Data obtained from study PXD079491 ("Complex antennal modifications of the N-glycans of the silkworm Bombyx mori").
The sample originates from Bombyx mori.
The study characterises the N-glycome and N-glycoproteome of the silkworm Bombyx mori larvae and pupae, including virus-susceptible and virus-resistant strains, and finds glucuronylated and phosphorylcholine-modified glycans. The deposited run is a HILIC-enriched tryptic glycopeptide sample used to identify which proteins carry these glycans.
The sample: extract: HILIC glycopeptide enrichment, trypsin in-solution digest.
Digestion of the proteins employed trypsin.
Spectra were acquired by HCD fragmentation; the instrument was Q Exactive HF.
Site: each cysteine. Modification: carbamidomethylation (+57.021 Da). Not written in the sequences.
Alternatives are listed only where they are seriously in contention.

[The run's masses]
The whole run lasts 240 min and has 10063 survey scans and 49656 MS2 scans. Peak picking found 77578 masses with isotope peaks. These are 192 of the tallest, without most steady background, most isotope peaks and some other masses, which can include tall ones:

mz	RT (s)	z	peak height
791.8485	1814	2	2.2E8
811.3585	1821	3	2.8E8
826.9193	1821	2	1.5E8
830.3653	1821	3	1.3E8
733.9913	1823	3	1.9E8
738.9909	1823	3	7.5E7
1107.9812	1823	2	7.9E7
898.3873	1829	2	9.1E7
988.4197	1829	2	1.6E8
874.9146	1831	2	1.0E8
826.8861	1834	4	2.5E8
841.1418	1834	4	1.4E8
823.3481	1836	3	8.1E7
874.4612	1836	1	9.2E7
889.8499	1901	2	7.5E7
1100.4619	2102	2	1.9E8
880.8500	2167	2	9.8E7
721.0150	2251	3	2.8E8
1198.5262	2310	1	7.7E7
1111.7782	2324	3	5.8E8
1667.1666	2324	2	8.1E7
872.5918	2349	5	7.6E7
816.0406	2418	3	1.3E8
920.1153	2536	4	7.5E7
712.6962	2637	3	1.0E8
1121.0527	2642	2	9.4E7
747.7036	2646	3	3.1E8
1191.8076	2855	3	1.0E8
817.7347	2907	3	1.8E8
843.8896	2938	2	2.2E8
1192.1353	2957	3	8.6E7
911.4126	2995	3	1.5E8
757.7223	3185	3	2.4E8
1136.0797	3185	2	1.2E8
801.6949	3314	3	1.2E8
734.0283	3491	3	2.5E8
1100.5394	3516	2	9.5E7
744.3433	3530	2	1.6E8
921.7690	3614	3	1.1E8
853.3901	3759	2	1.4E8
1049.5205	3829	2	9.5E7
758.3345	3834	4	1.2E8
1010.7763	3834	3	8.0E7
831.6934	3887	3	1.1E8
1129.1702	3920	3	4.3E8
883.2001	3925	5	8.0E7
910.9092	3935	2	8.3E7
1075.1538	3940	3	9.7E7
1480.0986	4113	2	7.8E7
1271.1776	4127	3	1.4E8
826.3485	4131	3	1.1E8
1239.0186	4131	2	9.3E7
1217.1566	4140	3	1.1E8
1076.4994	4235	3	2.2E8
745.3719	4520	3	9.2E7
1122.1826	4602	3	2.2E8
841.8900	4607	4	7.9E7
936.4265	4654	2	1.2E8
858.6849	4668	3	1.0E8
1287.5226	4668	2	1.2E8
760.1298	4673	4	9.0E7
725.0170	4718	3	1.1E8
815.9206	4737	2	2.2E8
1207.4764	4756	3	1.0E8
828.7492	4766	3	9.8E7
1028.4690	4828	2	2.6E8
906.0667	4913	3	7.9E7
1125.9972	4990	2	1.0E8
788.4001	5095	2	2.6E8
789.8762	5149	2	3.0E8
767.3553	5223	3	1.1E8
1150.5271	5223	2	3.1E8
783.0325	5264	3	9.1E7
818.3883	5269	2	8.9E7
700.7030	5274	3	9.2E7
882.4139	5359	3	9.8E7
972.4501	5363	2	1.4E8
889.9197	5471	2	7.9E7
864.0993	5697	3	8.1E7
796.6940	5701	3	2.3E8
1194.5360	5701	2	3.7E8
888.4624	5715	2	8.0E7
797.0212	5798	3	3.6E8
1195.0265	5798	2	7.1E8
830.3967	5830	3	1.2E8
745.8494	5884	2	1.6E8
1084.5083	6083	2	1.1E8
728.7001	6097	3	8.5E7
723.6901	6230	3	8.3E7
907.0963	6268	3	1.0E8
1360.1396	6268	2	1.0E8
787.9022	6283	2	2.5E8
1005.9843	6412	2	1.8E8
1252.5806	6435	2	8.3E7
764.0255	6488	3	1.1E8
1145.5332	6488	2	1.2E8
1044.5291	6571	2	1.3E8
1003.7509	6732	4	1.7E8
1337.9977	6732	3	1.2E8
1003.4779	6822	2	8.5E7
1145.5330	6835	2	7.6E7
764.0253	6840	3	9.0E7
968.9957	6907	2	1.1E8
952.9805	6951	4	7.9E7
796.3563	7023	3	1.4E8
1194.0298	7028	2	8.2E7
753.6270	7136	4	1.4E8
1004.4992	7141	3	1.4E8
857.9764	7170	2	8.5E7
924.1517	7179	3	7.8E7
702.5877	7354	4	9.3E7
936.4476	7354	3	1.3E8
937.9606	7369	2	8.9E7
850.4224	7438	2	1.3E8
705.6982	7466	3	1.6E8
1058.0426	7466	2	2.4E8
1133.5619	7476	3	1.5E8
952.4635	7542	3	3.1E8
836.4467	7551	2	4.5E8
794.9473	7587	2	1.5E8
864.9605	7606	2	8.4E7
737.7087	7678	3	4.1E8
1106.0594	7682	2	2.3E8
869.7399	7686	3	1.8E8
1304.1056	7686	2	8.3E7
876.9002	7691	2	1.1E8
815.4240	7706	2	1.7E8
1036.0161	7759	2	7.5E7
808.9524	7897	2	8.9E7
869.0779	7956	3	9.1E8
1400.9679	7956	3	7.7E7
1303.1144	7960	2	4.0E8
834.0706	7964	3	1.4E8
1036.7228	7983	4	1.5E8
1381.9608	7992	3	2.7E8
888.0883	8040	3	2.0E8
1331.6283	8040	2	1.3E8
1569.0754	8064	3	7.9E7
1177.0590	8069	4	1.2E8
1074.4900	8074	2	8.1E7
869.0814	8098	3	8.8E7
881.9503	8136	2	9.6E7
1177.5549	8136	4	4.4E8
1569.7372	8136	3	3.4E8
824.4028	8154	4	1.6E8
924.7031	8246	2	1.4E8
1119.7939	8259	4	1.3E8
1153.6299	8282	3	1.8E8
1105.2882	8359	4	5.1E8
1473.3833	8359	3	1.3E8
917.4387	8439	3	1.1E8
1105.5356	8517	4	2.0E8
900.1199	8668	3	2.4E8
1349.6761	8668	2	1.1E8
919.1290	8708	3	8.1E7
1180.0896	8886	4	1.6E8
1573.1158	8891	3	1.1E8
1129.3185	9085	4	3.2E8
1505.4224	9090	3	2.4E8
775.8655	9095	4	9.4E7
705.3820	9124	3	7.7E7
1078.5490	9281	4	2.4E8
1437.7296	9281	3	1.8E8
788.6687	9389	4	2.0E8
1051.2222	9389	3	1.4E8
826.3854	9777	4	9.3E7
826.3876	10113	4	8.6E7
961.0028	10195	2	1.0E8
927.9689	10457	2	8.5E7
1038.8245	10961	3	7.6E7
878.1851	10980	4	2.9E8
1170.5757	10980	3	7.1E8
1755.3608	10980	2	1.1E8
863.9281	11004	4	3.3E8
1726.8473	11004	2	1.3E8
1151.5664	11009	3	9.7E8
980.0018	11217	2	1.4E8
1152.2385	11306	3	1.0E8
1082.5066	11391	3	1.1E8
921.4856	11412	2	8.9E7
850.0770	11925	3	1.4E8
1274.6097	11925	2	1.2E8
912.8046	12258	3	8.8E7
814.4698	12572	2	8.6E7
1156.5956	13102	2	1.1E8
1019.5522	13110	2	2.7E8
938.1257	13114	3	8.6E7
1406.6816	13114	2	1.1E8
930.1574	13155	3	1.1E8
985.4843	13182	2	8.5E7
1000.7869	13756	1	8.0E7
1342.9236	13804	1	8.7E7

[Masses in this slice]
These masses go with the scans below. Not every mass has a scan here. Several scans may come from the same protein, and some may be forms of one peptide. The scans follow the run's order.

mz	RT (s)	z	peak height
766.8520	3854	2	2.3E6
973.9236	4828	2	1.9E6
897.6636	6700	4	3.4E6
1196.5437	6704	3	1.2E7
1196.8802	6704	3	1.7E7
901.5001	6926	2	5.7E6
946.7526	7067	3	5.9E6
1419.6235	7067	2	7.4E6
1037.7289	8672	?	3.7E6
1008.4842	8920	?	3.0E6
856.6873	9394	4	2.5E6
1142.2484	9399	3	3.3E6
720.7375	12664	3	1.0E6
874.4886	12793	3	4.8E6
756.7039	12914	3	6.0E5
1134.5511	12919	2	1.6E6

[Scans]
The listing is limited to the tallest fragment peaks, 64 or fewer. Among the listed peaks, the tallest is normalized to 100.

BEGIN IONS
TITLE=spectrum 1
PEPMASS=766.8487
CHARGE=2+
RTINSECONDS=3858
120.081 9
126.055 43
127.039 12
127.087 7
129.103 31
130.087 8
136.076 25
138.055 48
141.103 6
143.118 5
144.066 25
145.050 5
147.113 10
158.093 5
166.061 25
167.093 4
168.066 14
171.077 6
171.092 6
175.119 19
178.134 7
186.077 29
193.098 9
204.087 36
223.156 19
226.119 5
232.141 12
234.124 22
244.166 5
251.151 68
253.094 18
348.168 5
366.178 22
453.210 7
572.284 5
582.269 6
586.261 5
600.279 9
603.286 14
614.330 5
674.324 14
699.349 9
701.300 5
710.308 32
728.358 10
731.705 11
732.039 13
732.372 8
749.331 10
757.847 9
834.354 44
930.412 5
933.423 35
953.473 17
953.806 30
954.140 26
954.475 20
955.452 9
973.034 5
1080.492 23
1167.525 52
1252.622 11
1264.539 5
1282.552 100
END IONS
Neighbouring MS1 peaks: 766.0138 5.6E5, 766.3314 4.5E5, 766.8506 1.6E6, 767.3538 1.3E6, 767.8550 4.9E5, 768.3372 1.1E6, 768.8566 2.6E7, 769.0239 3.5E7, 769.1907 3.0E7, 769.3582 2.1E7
Ions assigned: y1 +R = 175.119 | y2 +G = 232.141 | y6 = 603.286 | y7 +A = 674.324 | y8 +C = 834.354 | y9 +V = 933.423 | y10 +F = 1080.492 | y11 +S = 1167.525 | y12 +D = 1282.552 | y13++ +H = 710.308 | b2 +LH = 251.151 | b3 +D = 366.178 | b4 +S = 453.210 | b5 +F = 600.279 | b6 +V = 699.349 | b8 +CA = 930.412 | y1-NH3 = 158.093 | y6-NH3 = 586.261 | y12-H2O = 1264.539 | y13-H2O++ = 701.300 | b3-H2O = 348.168 | b5-H2O = 582.269 | a2 = 223.156 | a5 = 572.284 | p-H2O++ = 757.847 | HD internal = 253.094 | imm(F) = 120.081
Match: LHDSFVCAGGQEGR
Probability: 0.99
Source protein: Phenoloxidase-activating factor 2 (733001, Q1HPQ5)

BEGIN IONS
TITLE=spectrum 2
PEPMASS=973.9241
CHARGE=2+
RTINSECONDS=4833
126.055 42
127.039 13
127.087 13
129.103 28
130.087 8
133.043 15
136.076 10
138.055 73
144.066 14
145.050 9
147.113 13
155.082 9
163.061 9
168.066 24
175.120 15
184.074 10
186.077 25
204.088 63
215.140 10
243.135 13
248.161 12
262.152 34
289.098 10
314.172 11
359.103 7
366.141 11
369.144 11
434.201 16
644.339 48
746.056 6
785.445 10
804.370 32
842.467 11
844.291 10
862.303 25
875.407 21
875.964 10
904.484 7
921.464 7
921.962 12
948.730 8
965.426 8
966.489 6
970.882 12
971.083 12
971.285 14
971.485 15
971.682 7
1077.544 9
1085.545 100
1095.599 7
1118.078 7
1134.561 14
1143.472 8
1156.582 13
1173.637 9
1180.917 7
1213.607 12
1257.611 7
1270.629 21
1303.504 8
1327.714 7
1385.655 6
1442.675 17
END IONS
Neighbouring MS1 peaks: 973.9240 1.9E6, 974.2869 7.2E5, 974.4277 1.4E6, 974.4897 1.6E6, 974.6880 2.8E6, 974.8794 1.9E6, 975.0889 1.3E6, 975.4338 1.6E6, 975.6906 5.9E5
Ions assigned: y1 +R = 175.120 | y2 +S = 262.152 | y4 +GD = 434.201 | y6 +PI = 644.339 | y7 +C = 804.370 | y8 +A = 875.407 | y10 +PL = 1085.545 | y11 +A = 1156.582 | y12 +G = 1213.607 | y13 +G = 1270.629 | y14 +D = 1385.655 | y15 +G = 1442.675 | b9 = 862.303 | b12 +PLA = 1143.472 | b13 +C = 1303.504 | b3-H2O = 359.103 | b9-H2O = 844.291 | imm(C(cam)) = 133.043
Match: DTCQGDGGAPLACPIGDSR
Probability: 0.99
Source protein: Phenoloxidase-activating factor 2 (733001, Q1HPQ5)

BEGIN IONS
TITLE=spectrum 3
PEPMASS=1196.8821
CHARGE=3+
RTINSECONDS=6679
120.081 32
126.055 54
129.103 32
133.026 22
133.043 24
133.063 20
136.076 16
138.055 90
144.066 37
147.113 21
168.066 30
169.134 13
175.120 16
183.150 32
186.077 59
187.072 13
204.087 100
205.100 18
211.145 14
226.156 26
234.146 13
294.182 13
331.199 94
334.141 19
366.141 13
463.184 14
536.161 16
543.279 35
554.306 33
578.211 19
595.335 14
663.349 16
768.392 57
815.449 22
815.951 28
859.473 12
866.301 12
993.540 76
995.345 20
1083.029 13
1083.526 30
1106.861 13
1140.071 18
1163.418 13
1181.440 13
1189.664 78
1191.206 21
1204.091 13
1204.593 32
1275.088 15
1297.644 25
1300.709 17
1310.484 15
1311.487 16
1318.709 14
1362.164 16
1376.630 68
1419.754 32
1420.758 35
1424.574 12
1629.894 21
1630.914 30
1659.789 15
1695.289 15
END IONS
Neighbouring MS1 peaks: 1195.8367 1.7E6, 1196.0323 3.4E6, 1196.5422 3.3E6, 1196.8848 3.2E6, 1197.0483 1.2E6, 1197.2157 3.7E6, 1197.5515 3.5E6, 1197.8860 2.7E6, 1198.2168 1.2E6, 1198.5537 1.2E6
Ions assigned: y1 +K = 147.113 | y2 +S = 234.146 | y3 +P = 331.199 | y5 +PD = 543.279 | y7 +PQ = 768.392 | y9 +PK = 993.540 | y11 +PV = 1189.664 | y11++ = 595.335 | y12 +E = 1318.709 | y13 +T = 1419.754 | y15 +PI = 1629.894 | y15++ = 815.449 | y19++ = 1083.526 | y21++ +EI = 1204.593 | y23++ +SV = 1297.644 | y24++ +E = 1362.164 | b2 +FG = 205.100 | b3 +E = 334.141 | b4 +E = 463.184 | b5 +D = 578.211 | b7 +CQ = 866.301 | b8 +E = 995.345 | b10 +SV = 1181.440 | b11 +E = 1310.484 | y1-H2O = 129.103 | PI-CO internal = 183.150 | GE internal = 187.072 | PI internal = 211.145 | PK internal = 226.156 | PVP internal = 294.182 | PKPQPD internal = 663.349 | imm(F) = 120.081 | imm(C(cam)) = 133.043 | y15++ M+1 = 815.951 | b11 M+1 = 1311.487 | y13 M+1 = 1420.758
Match: FGEEDCQESVEICCTN[Deamidated]PITEPVPKPQPDPSK
Probability: 0.55
Runners-up: FGEEDCQESVEICCTNPITEPVPKPQPDPSK selected as M+1 0.35
Source protein: Phenoloxidase-activating factor 2 (733001, Q1HPQ5)

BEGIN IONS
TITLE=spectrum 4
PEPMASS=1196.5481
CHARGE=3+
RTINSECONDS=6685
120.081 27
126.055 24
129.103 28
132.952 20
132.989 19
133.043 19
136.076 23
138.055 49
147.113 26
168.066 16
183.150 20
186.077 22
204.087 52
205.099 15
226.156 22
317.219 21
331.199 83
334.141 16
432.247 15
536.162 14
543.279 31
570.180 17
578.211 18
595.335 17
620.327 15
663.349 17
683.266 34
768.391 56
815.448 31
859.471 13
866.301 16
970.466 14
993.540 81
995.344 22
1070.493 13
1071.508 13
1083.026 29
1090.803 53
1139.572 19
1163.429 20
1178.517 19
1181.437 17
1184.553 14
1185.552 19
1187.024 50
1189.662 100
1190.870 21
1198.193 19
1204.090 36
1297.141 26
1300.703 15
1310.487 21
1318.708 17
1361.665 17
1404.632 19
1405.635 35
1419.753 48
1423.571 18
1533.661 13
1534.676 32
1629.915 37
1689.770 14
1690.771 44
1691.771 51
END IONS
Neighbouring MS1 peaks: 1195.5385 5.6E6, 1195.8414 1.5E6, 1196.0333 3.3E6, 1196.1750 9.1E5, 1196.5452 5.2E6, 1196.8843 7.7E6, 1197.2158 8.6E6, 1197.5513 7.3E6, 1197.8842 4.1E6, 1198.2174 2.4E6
Ions assigned: y1 +K = 147.113 | y3 +PS = 331.199 | y5 +PD = 543.279 | y7 +PQ = 768.391 | y9 +PK = 993.540 | y11 +PV = 1189.662 | y11++ = 595.335 | y12 +E = 1318.708 | y13 +T = 1419.753 | y15++ +PI = 815.448 | y19++ = 1083.026 | y20++ +I = 1139.572 | y21++ +E = 1204.090 | y23++ +SV = 1297.141 | y24++ +E = 1361.665 | b2 +FG = 205.099 | b3 +E = 334.141 | b5 +ED = 578.211 | b7 +CQ = 866.301 | b8 +E = 995.344 | b10 +SV = 1181.437 | b11 +E = 1310.487 | b12 +I = 1423.571 | y1-H2O = 129.103 | y12-H2O = 1300.703 | b10-H2O = 1163.429 | p-NH3+++ = 1190.870 | PK internal = 226.156 | CCTN internal = 536.162 | PKPQPD internal = 663.349 | imm(F) = 120.081 | imm(C(cam)) = 133.043
Match: FGEEDCQESVEICCTNPITEPVPKPQPDPSK
Probability: 0.99
Source protein: Phenoloxidase-activating factor 2 (733001, Q1HPQ5)

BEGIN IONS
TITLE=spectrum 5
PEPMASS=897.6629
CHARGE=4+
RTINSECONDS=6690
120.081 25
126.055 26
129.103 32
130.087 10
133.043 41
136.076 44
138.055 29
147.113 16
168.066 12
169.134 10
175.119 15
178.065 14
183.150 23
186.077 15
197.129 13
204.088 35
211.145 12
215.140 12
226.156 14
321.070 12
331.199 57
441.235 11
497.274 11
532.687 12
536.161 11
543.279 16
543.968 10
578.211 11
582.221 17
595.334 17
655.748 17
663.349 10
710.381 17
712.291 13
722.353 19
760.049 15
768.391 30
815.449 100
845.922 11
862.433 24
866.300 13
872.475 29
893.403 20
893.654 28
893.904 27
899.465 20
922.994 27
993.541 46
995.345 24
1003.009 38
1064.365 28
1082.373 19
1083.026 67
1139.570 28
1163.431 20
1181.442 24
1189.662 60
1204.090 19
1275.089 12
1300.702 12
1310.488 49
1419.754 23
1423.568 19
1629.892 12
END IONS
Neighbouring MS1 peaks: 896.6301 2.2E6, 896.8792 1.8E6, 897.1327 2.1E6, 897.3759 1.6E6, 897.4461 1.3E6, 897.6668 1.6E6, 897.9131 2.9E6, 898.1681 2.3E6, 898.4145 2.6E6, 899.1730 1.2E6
The same neutral mass as scan 4, at another charge and at about the same time. The peaks in common include that scan's y9, y11, y11++, y13, y15++, y19++, y20++ and y21++.
Ions assigned: y1 +K = 147.113 | y3 +PS = 331.199 | y5 +PD = 543.279 | y7 +PQ = 768.391 | y9 +PK = 993.541 | y9++ = 497.274 | y11 +PV = 1189.662 | y11++ = 595.334 | y13 +TE = 1419.754 | y13++ = 710.381 | y15 +PI = 1629.892 | y15++ = 815.449 | y15+++ = 543.968 | y16++ +N = 872.475 | y17++ +T = 922.994 | y18++ +C = 1003.009 | y19++ +C = 1083.026 | y19+++ = 722.353 | y20++ +I = 1139.570 | y20+++ = 760.049 | y21++ +E = 1204.090 | b5 = 578.211 | b7 +CQ = 866.300 | b8 +E = 995.345 | b9 +S = 1082.373 | b10 +V = 1181.442 | b11 +E = 1310.488 | b12 +I = 1423.568 | y1-H2O = 129.103 | y1-NH3 = 130.087 | y12-H2O = 1300.702 | b9-H2O = 1064.365 | b10-H2O = 1163.431 | p-NH3++++ = 893.403 | PV-CO internal = 169.134 | PI-CO internal = 183.150 | PV internal = 197.129 | PI internal = 211.145 | IT internal = 215.140 | PK internal = 226.156 | CC internal = 321.070 | PITE internal = 441.235 | CCTN internal = 536.161 | PKPQPD internal = 663.349 | imm(F) = 120.081 | imm(C(cam)) = 133.043 | p-NH3++++ M+1 = 893.654 | p-NH3++++ M+2 = 893.904
Match: FGEEDCQESVEICCTNPITEPVPKPQPDPSK
Probability: 0.99
Source protein: Phenoloxidase-activating factor 2 (733001, Q1HPQ5)

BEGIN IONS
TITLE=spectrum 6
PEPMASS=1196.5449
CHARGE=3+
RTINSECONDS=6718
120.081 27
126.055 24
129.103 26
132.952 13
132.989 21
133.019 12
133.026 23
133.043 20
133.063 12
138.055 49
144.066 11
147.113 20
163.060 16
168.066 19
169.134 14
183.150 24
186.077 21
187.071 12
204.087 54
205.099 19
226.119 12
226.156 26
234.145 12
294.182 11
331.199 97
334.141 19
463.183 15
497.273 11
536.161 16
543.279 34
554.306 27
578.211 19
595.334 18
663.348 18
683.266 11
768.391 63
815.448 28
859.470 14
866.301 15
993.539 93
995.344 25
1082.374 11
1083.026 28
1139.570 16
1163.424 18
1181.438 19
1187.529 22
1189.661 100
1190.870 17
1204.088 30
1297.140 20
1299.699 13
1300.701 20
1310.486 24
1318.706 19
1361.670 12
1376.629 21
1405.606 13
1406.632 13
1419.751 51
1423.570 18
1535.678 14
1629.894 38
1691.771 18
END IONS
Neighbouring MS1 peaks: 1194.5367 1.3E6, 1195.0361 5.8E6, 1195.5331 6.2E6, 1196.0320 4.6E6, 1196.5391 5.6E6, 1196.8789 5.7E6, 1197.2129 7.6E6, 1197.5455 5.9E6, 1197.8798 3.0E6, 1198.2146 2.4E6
Same precursor as scan 4. The peaks in common include scan 4's y12, y13, y15++, y19++, y20++, y21++, y23++ and y24++.
Ions assigned: y1 +K = 147.113 | y2 +S = 234.145 | y3 +P = 331.199 | y5 +PD = 543.279 | y7 +PQ = 768.391 | y9 +PK = 993.539 | y9++ = 497.273 | y11 +PV = 1189.661 | y11++ = 595.334 | y12 +E = 1318.706 | y13 +T = 1419.751 | y15 +PI = 1629.894 | y15++ = 815.448 | y19++ = 1083.026 | y20++ +I = 1139.570 | y21++ +E = 1204.088 | y23++ +SV = 1297.140 | y24++ +E = 1361.670 | b2 +FG = 205.099 | b3 +E = 334.141 | b4 +E = 463.183 | b5 +D = 578.211 | b7 +CQ = 866.301 | b8 +E = 995.344 | b9 +S = 1082.374 | b10 +V = 1181.438 | b11 +E = 1310.486 | b12 +I = 1423.570 | y1-H2O = 129.103 | y12-H2O = 1300.701 | b10-H2O = 1163.424 | p-NH3+++ = 1190.870 | GE internal = 187.071 | PQ internal = 226.119 | PK internal = 226.156 | PVP internal = 294.182 | CCTN internal = 536.161 | PKPQPD internal = 663.348 | imm(F) = 120.081 | imm(C(cam)) = 133.043
Match: FGEEDCQESVEICCTNPITEPVPKPQPDPSK
Probability: 0.99
Source protein: Phenoloxidase-activating factor 2 (733001, Q1HPQ5)

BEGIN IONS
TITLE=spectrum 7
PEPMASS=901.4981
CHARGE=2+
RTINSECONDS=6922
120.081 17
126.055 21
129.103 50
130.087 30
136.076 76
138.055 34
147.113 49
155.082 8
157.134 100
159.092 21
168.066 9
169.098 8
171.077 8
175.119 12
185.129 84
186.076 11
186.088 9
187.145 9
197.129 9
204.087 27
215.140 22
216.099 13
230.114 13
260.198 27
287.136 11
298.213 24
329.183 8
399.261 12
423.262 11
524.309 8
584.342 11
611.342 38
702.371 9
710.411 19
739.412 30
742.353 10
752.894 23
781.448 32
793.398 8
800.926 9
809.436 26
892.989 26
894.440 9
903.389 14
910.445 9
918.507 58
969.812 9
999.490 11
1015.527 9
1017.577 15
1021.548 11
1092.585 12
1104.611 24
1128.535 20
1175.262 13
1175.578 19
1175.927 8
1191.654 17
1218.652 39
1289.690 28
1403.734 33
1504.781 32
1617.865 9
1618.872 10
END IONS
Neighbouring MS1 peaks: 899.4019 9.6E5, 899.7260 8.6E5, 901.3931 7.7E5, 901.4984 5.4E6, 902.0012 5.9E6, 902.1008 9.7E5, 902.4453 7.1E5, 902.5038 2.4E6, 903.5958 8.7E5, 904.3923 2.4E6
Ions assigned: y1 +K = 147.113 | y2 +L = 260.198 | y3 +Y = 423.262 | y4 +T = 524.309 | y5 +S = 611.342 | y6 +V = 710.411 | y7 +A = 781.448 | y8 +H = 918.507 | y9 +V = 1017.577 | y10 +S = 1104.611 | y11 +N = 1218.652 | y12 +A = 1289.690 | y13 +N = 1403.734 | y13++ = 702.371 | y14 +T = 1504.781 | y14++ = 752.894 | y15 +L = 1617.865 | y15++ = 809.436 | b2 +AI = 185.129 | b3 +L = 298.213 | b4 +T = 399.261 | b6 +NA = 584.342 | b10 = 1021.548 | b11 +A = 1092.585 | b12 +V = 1191.654 | y1-H2O = 129.103 | y1-NH3 = 130.087 | y15-NH3++ = 800.926 | a2 = 157.134 | p-NH3++ = 892.989 | NA internal = 186.088 | LT-CO internal = 187.145 | LT-H2O internal = 197.129 | LT internal = 215.140 | TN internal = 216.099 | TNA internal = 287.136 | LTN internal = 329.183 | imm(Y) = 136.076 | y15 M+1 = 1618.872
Match: AILTNANSVHAVSTYLK
Probability: 0.99
Source protein: L-lactate dehydrogenase (LDH, A7LBQ0)

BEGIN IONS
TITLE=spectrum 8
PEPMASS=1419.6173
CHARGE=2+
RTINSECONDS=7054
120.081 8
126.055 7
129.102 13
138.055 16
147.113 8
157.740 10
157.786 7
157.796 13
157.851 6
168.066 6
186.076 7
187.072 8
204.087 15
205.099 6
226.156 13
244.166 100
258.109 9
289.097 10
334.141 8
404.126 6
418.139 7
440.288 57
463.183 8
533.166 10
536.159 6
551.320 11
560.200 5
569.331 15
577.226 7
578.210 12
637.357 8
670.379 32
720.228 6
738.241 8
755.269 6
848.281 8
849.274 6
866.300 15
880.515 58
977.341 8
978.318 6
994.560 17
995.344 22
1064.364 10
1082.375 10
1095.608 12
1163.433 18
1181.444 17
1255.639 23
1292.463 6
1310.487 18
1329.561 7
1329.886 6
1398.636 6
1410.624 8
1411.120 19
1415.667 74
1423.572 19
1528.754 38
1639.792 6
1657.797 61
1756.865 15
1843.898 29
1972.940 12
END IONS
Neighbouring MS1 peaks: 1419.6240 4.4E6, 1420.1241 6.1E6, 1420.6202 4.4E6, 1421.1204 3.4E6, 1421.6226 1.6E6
Against scan 6, this peptide measures about 749.39 Da lighter. The peaks in common include that scan's b5, b7, b8, b9, b10, b11, b12 and y1. Moved by the same mass: scan 6's y15 to 880.515 (y8 here).
Ions assigned: y1 +K = 147.113 | y2 +P = 244.166 | y4 +PV = 440.288 | y5 +E = 569.331 | y6 +T = 670.379 | y8 +PI = 880.515 | y9 +N = 994.560 | y10 +T = 1095.608 | y11 +C = 1255.639 | y12 +C = 1415.667 | y13 +I = 1528.754 | y14 +E = 1657.797 | y15 +V = 1756.865 | y16 +S = 1843.898 | y17 +E = 1972.940 | b2 +FG = 205.099 | b3 +E = 334.141 | b4 +E = 463.183 | b5 +D = 578.210 | b6 +C = 738.241 | b7 +Q = 866.300 | b8 +E = 995.344 | b9 +S = 1082.375 | b10 +V = 1181.444 | b11 +E = 1310.487 | b12 +I = 1423.572 | y1-H2O = 129.102 | y2-H2O = 226.156 | y5-H2O = 551.320 | y12-NH3 = 1398.636 | y14-H2O = 1639.792 | b5-H2O = 560.200 | b6-H2O = 720.228 | b7-NH3 = 849.274 | b8-H2O = 977.341 | b8-NH3 = 978.318 | b9-H2O = 1064.364 | b10-H2O = 1163.433 | p-H2O++ = 1410.624 | GE internal = 187.072 | QE internal = 258.109 | CQ internal = 289.097 | DCQ internal = 404.126 | CQE internal = 418.139 | EDCQ internal = 533.166 | CCTN internal = 536.159 | PITEPV internal = 637.357 | imm(F) = 120.081 | p-H2O++ M+1 = 1411.120
Match: FGEEDCQESVEICCTNPITEPVPK
Probability: 0.98
Source protein: Phenoloxidase-activating factor 2 (733001, Q1HPQ5)

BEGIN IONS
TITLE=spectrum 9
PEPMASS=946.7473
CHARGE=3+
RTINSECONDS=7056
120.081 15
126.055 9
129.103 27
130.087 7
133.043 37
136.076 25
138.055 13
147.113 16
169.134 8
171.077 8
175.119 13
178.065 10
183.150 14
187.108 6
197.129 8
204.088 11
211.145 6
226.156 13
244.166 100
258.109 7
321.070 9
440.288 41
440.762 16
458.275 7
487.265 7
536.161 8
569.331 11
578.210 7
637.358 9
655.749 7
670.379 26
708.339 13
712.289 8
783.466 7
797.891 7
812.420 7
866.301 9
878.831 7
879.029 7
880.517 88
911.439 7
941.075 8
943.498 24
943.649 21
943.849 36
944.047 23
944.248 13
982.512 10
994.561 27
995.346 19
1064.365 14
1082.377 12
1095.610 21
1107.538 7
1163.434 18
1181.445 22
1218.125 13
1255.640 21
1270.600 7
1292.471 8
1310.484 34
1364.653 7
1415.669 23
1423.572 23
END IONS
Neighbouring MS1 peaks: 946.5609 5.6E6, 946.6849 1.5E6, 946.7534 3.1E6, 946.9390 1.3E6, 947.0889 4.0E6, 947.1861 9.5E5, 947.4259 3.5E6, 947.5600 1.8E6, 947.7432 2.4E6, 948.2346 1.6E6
Same neutral mass as scan 8, in a different charge state and at about the same time. The peaks in common include that scan's y4, y5, y6, y8, y9, y10, y11 and y12.
Ions assigned: y1 +K = 147.113 | y2 +P = 244.166 | y4 +PV = 440.288 | y5 +E = 569.331 | y6 +T = 670.379 | y7 +I = 783.466 | y8 +P = 880.517 | y8++ = 440.762 | y9 +N = 994.561 | y10 +T = 1095.610 | y11 +C = 1255.640 | y12 +C = 1415.669 | y12++ = 708.339 | b5 = 578.210 | b7 +CQ = 866.301 | b8 +E = 995.346 | b9 +S = 1082.377 | b10 +V = 1181.445 | b11 +E = 1310.484 | b12 +I = 1423.572 | y1-H2O = 129.103 | y1-NH3 = 130.087 | y2-H2O = 226.156 | b9-H2O = 1064.365 | b10-H2O = 1163.434 | b11-H2O = 1292.471 | p-NH3+++ = 941.075 | PV-CO internal = 169.134 | PI-CO internal = 183.150 | SV internal = 187.108 | PV internal = 197.129 | PI internal = 211.145 | QE internal = 258.109 | CC internal = 321.070 | CCTN internal = 536.161 | PITEPV internal = 637.358 | imm(F) = 120.081 | imm(C(cam)) = 133.043
Match: FGEEDCQESVEICCTNPITEPVPK
Probability: 0.99
Source protein: Phenoloxidase-activating factor 2 (733001, Q1HPQ5)

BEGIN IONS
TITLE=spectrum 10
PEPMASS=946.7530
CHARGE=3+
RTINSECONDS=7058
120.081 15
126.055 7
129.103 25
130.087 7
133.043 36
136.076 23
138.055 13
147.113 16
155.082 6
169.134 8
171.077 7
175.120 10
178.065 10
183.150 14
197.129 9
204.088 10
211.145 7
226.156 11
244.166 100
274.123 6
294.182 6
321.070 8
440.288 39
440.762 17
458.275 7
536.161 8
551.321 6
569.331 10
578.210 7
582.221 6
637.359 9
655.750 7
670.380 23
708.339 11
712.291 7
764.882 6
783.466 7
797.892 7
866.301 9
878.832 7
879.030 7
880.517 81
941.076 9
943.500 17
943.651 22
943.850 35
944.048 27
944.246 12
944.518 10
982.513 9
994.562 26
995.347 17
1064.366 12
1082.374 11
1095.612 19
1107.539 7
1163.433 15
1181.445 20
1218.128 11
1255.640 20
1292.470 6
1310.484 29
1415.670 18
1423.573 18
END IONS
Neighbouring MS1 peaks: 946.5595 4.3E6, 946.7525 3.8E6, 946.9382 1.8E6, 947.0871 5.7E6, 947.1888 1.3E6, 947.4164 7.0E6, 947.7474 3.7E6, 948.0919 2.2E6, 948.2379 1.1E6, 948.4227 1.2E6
The same precursor as scan 9 and at about the same time. Recurring here: that scan's y7, y8, y8++, y9, y10, y11, y12 and y12++.
Ions assigned: y1 +K = 147.113 | y2 +P = 244.166 | y4 +PV = 440.288 | y5 +E = 569.331 | y6 +T = 670.380 | y7 +I = 783.466 | y8 +P = 880.517 | y8++ = 440.762 | y9 +N = 994.562 | y10 +T = 1095.612 | y11 +C = 1255.640 | y12 +C = 1415.670 | y12++ = 708.339 | y13++ +I = 764.882 | b5 = 578.210 | b7 +CQ = 866.301 | b8 +E = 995.347 | b9 +S = 1082.374 | b10 +V = 1181.445 | b11 +E = 1310.484 | b12 +I = 1423.573 | y1-H2O = 129.103 | y1-NH3 = 130.087 | y2-H2O = 226.156 | y5-H2O = 551.321 | b9-H2O = 1064.366 | b10-H2O = 1163.433 | b11-H2O = 1292.470 | p-NH3+++ = 941.076 | PV-CO internal = 169.134 | PI-CO internal = 183.150 | PV internal = 197.129 | PI internal = 211.145 | IC internal = 274.123 | PVP internal = 294.182 | CC internal = 321.070 | CCTN internal = 536.161 | PITEPV internal = 637.359 | imm(F) = 120.081 | imm(C(cam)) = 133.043
Match: FGEEDCQESVEICCTNPITEPVPK
Probability: 0.99
Source protein: Phenoloxidase-activating factor 2 (733001, Q1HPQ5)

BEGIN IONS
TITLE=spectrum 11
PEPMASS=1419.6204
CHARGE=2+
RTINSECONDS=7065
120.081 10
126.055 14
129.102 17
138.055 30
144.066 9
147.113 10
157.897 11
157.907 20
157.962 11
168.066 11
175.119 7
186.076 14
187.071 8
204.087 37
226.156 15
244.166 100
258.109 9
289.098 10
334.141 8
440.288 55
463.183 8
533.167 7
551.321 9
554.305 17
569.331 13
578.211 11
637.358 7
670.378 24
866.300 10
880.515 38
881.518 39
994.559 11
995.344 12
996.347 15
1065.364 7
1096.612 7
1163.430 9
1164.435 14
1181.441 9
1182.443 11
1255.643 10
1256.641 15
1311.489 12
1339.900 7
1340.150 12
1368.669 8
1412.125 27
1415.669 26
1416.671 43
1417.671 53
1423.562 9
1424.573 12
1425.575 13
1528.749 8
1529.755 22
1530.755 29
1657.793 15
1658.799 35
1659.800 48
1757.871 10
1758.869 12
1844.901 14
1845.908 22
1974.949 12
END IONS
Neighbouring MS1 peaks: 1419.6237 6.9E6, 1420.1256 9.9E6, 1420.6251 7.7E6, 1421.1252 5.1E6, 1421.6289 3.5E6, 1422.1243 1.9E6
The same neutral mass as scan 9, at another charge and at about the same time. Recurring here: scan 9's y2, y4, y5, y6, y8, y9, y11 and y12.
Ions assigned: y1 +K = 147.113 | y2 +P = 244.166 | y4 +PV = 440.288 | y5 +E = 569.331 | y6 +T = 670.378 | y8 +PI = 880.515 | y9 +N = 994.559 | y11 +CT = 1255.643 | y12 +C = 1415.669 | y13 +I = 1528.749 | y14 +E = 1657.793 | b3 +FGE = 334.141 | b4 +E = 463.183 | b5 +D = 578.211 | b7 +CQ = 866.300 | b8 +E = 995.344 | b10 +SV = 1181.441 | b12 +EI = 1423.562 | y1-H2O = 129.102 | y2-H2O = 226.156 | y5-H2O = 551.321 | b10-H2O = 1163.430 | EDCQ internal = 533.167 | PITEPV internal = 637.358 | imm(F) = 120.081 | y8 M+1 = 881.518 | b8 M+1 = 996.347 | b10 M+1 = 1182.443 | y11 M+1 = 1256.641 | y12 M+1 = 1416.671 | y12 M+2 = 1417.671 | b12 M+1 = 1424.573 | b12 M+2 = 1425.575
Match: FGEEDCQESVEICCTNPITEPVPK
Probability: 0.99
Source protein: Phenoloxidase-activating factor 2 (733001, Q1HPQ5)

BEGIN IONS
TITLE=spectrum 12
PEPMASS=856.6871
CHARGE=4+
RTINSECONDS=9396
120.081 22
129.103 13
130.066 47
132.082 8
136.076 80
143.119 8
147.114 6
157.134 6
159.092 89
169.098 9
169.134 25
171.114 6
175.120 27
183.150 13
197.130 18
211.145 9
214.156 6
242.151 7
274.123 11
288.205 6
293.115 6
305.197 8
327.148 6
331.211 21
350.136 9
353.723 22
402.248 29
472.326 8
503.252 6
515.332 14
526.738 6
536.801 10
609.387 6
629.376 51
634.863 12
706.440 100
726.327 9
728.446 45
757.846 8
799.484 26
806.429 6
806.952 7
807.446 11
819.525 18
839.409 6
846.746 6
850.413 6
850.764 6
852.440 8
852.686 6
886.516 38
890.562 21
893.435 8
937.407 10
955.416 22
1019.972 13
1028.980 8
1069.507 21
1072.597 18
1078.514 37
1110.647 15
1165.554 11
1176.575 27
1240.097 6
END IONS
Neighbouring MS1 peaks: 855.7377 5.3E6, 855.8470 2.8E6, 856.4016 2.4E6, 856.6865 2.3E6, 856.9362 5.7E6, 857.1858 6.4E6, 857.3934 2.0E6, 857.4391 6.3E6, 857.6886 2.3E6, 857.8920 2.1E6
Ions assigned: y1 +R = 175.120 | y3 +GV = 331.211 | y4 +A = 402.248 | y5 +I = 515.332 | y6 +N = 629.376 | y7 +V = 728.446 | y8 +A = 799.484 | y9 +S = 886.516 | y10 +W = 1072.597 | y10++ = 536.801 | y12++ +PV = 634.863 | b2 +LG = 171.114 | b20++ = 1028.980 | b21++ +V = 1078.514 | b23++ +PV = 1176.575 | b24+++ +W = 846.746 | b20-H2O++ = 1019.972 | b21-H2O++ = 1069.507 | a2 = 143.119 | VP-CO internal = 169.134 | VP internal = 197.130 | GIA internal = 242.151 | WS internal = 274.123 | imm(Y) = 136.076 | imm(W) = 159.092
Match: LGIATTSCHGYIIGEHGDSSVPVWSAVNIAGVR
Probability: 0.90
Source protein: L-lactate dehydrogenase (LDH, A7LBQ0)

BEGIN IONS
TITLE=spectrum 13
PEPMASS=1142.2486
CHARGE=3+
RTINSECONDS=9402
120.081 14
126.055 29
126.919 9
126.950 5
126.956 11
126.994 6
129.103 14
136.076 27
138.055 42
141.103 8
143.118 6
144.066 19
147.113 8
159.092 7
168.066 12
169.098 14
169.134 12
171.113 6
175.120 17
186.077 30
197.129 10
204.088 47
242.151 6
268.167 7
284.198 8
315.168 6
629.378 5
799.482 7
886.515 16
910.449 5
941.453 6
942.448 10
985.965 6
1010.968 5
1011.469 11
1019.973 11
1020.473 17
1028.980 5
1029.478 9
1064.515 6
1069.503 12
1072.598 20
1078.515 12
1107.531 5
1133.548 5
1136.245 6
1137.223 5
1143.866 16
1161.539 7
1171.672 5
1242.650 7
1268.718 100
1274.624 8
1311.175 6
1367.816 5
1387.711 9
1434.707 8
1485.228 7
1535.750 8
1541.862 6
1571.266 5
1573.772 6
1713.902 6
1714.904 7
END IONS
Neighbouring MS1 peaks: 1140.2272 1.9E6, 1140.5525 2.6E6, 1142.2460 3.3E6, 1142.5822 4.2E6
Ions assigned: y1 +R = 175.120 | y6 = 629.378 | y8 +AV = 799.482 | y9 +S = 886.515 | y10 +W = 1072.598 | y11 +V = 1171.672 | y12 +P = 1268.718 | y15 +SSV = 1541.862 | y17 +GD = 1713.902 | b2 +LG = 171.113 | b3 +I = 284.198 | b9 = 941.453 | b11 +GY = 1161.539 | b12 +I = 1274.624 | b13 +I = 1387.711 | b15 +GE = 1573.772 | b20++ = 1028.980 | b21++ +V = 1078.515 | b20-H2O++ = 1019.973 | b21-H2O++ = 1069.503 | a2 = 143.118 | a11 = 1133.548 | p-NH3+++ = 1136.245 | VP-CO internal = 169.134 | VP internal = 197.129 | GIA internal = 242.151 | imm(Y) = 136.076 | imm(W) = 159.092 | b20-H2O++ M+1 = 1020.473 | b20++ M+1 = 1029.478 | y17 M+1 = 1714.904
Match: LGIATTSCHGYIIGEHGDSSVPVWSAVNIAGVR selected as M+1
Probability: 0.99
Source protein: L-lactate dehydrogenase (LDH, A7LBQ0)

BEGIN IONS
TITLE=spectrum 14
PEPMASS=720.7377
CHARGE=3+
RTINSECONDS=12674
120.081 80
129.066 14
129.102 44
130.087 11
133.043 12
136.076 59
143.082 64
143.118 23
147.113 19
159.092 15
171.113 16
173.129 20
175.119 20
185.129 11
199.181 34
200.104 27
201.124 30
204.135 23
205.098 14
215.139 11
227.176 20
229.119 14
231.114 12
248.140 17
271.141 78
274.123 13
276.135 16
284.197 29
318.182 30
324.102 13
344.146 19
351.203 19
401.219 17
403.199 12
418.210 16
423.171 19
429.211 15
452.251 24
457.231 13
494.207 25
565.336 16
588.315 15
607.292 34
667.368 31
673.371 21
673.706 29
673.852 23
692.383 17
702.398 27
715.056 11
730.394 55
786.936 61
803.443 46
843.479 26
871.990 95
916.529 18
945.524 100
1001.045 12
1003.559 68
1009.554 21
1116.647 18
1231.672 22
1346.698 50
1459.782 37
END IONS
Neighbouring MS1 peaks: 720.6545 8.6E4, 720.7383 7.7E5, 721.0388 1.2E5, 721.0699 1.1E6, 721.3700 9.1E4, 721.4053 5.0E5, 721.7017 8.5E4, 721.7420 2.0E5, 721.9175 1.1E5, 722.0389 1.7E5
Ions assigned: y1 +K = 147.113 | y2 +G = 204.135 | y3 +F = 351.203 | y4 +T = 452.251 | y5 +L = 565.336 | y6 +H = 702.398 | y7 +T = 803.443 | y8 +I = 916.529 | y9 +S = 1003.559 | y10 +I = 1116.647 | y11 +D = 1231.672 | y12 +D = 1346.698 | y12++ = 673.852 | y13 +L = 1459.782 | y13++ = 730.394 | y14++ +I = 786.936 | y15++ +L = 843.479 | y16++ +G = 871.990 | y17++ +F = 945.524 | y18++ +Q = 1009.554 | y18+++ = 673.371 | b2 +AA = 143.082 | b3 +Q = 271.141 | b4 +F = 418.210 | b6 +GL = 588.315 | y1-H2O = 129.102 | y1-NH3 = 130.087 | y18-NH3++ = 1001.045 | p-NH3+++ = 715.056 | GL-CO internal = 143.118 | GL internal = 171.113 | IS-CO internal = 173.129 | LI-CO internal = 199.181 | AQ internal = 200.104 | IS internal = 201.124 | FG internal = 205.098 | IT internal = 215.139 | LI internal = 227.176 | LD internal = 229.119 | QF-CO internal = 248.140 | QF internal = 276.135 | GLI internal = 284.197 | FGL internal = 318.182 | LDD internal = 344.146 | ILDD internal = 457.231 | imm(F) = 120.081 | y18+++ M+1 = 673.706
Match: AAQFGLILDDISITHLTFGK
Probability: 0.99
Source protein: Prohibitin (692987, Q2F5J2)

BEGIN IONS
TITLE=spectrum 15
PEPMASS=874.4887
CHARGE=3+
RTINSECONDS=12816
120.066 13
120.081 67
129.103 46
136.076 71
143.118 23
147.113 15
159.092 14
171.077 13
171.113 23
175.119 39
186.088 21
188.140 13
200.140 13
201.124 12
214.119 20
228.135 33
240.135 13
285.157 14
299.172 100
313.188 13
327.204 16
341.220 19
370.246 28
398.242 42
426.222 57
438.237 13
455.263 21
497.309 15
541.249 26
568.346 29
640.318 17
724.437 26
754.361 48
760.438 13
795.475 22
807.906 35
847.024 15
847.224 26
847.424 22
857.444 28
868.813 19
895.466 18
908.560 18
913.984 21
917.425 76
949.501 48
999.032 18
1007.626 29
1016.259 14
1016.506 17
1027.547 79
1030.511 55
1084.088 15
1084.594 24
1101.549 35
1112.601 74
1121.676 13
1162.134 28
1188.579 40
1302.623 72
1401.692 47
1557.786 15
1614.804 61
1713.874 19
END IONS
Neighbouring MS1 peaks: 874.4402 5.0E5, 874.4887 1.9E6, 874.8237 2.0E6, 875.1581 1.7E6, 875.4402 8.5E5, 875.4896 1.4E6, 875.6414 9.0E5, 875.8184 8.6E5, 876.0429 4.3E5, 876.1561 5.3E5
Ions assigned: y1 +R = 175.119 | y4 +GGH = 426.222 | y5 +D = 541.249 | y6 +V = 640.318 | y7 +N = 754.361 | y8 +Y = 917.425 | y9 +L = 1030.511 | y10 +A = 1101.549 | y11 +S = 1188.579 | y12 +N = 1302.623 | y13 +V = 1401.692 | y15 +GV = 1557.786 | y16 +G = 1614.804 | y16++ = 807.906 | y17 +V = 1713.874 | y17++ = 857.444 | y18++ +L = 913.984 | y19++ +A = 949.501 | y20++ +V = 999.032 | y21++ +G = 1027.547 | y22++ +L = 1084.088 | y23++ +G = 1112.601 | y24++ +V = 1162.134 | b2 +IG = 171.113 | b3 +Q = 299.172 | b4 +V = 398.242 | b5 +G = 455.263 | b6 +L = 568.346 | b8 +GV = 724.437 | b9 +A = 795.475 | b10 +L = 908.560 | b11 +V = 1007.626 | b13 +GG = 1121.676 | b5-NH3 = 438.237 | a2 = 143.118 | a4 = 370.246 | GQ internal = 186.088 | QV-CO internal = 200.140 | VN internal = 214.119 | QV internal = 228.135 | GQV internal = 285.157 | VVN internal = 313.188 | VGLG internal = 327.204 | LGVA internal = 341.220 | imm(Y) = 136.076 | y22++ M+1 = 1084.594
Match: IGQVGLGVALVGGVVNSALYNVDGGHR
Probability: 0.99
Source protein: Prohibitin (692987, Q2F5J2)

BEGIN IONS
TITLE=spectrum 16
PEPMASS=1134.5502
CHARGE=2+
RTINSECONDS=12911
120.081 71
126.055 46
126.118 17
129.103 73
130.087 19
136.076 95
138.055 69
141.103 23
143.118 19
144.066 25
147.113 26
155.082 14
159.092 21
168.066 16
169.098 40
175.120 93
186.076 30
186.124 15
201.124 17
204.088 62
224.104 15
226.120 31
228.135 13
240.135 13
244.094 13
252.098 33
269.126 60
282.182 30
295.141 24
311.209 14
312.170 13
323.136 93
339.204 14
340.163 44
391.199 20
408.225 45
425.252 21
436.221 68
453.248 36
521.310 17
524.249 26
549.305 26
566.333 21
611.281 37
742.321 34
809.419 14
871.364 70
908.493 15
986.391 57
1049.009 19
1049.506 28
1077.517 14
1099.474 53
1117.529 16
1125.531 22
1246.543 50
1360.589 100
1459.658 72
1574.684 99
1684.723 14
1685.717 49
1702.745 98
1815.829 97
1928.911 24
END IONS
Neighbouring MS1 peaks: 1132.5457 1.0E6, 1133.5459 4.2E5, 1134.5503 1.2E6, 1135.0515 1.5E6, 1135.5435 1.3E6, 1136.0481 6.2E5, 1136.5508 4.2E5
Ions assigned: y1 +R = 175.120 | y4 +SFD = 524.249 | y5 +S = 611.281 | y6 +M = 742.321 | y7 +E = 871.364 | y8 +D = 986.391 | y9 +L = 1099.474 | y10 +F = 1246.543 | y11 +N = 1360.589 | y12 +V = 1459.658 | y13 +D = 1574.684 | y14 +Q = 1702.745 | y15 +L = 1815.829 | y16 +L = 1928.911 | y18++ +PA = 1049.009 | y19++ +G = 1077.517 | b3 +NGP = 269.126 | b4 +A = 340.163 | b5 +L = 453.248 | b6 +L = 566.333 | b8 +QD = 809.419 | b9 +V = 908.493 | y14-H2O = 1684.723 | y14-NH3 = 1685.717 | b3-NH3 = 252.098 | b4-NH3 = 323.136 | b5-NH3 = 436.221 | b6-NH3 = 549.305 | a4 = 312.170 | a5 = 425.252 | p-H2O++ = 1125.531 | PA-CO internal = 141.103 | GP internal = 155.082 | PA internal = 169.098 | GPA internal = 226.120 | QD internal = 244.094 | PAL internal = 282.182 | GPAL internal = 339.204 | imm(F) = 120.081 | y18++ M+1 = 1049.506
Match: NGPALLQDVNFLDEMSSFDR
Probability: 0.99
Source protein: Catalase (CAT, Q68AP5)

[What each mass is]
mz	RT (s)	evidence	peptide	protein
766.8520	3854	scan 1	LHDSFVCAGGQEGR	Phenoloxidase-activating factor 2 (Q1HPQ5)
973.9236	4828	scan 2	DTCQGDGGAPLACPIGDSR	Phenoloxidase-activating factor 2 (Q1HPQ5)
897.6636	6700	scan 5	FGEEDCQESVEICCTNPITEPVPKPQPDPSK	Phenoloxidase-activating factor 2 (Q1HPQ5)
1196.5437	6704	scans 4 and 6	FGEEDCQESVEICCTNPITEPVPKPQPDPSK	Phenoloxidase-activating factor 2 (Q1HPQ5)
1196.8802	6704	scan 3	FGEEDCQESVEICCTN[Deamidated]PITEPVPKPQPDPSK (uncertain)	Phenoloxidase-activating factor 2 (Q1HPQ5)
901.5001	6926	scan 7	AILTNANSVHAVSTYLK	LDH
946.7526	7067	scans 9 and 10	FGEEDCQESVEICCTNPITEPVPK	Phenoloxidase-activating factor 2 (Q1HPQ5)
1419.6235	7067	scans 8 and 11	FGEEDCQESVEICCTNPITEPVPK	Phenoloxidase-activating factor 2 (Q1HPQ5)
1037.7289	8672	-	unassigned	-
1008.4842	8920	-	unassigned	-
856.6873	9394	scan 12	LGIATTSCHGYIIGEHGDSSVPVWSAVNIAGVR	LDH
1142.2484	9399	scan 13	LGIATTSCHGYIIGEHGDSSVPVWSAVNIAGVR selected as M+1	LDH
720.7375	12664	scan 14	AAQFGLILDDISITHLTFGK	Prohibitin (Q2F5J2)
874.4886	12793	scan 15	IGQVGLGVALVGGVVNSALYNVDGGHR	Prohibitin (Q2F5J2)
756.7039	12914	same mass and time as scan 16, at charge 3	NGPALLQDVNFLDEMSSFDR	CAT
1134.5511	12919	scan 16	NGPALLQDVNFLDEMSSFDR	CAT

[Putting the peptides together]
- Scans 1, 2, 3, 4, 5, 6, 8, 9, 10 and 11: 4 peptides of Phenoloxidase-activating factor 2 (733001, Q1HPQ5). These scans cover residues 97-127 and 319-351 of its 399 residues.
- Scans 7, 12 and 13: 2 peptides of L-lactate dehydrogenase (LDH, A7LBQ0). These scans cover residues 177-209 and 261-277 of its 331 residues.
- Scans 14 and 15: 2 peptides of Prohibitin (692987, Q2F5J2). These scans cover residues 9-35 and 158-177 of its 274 residues.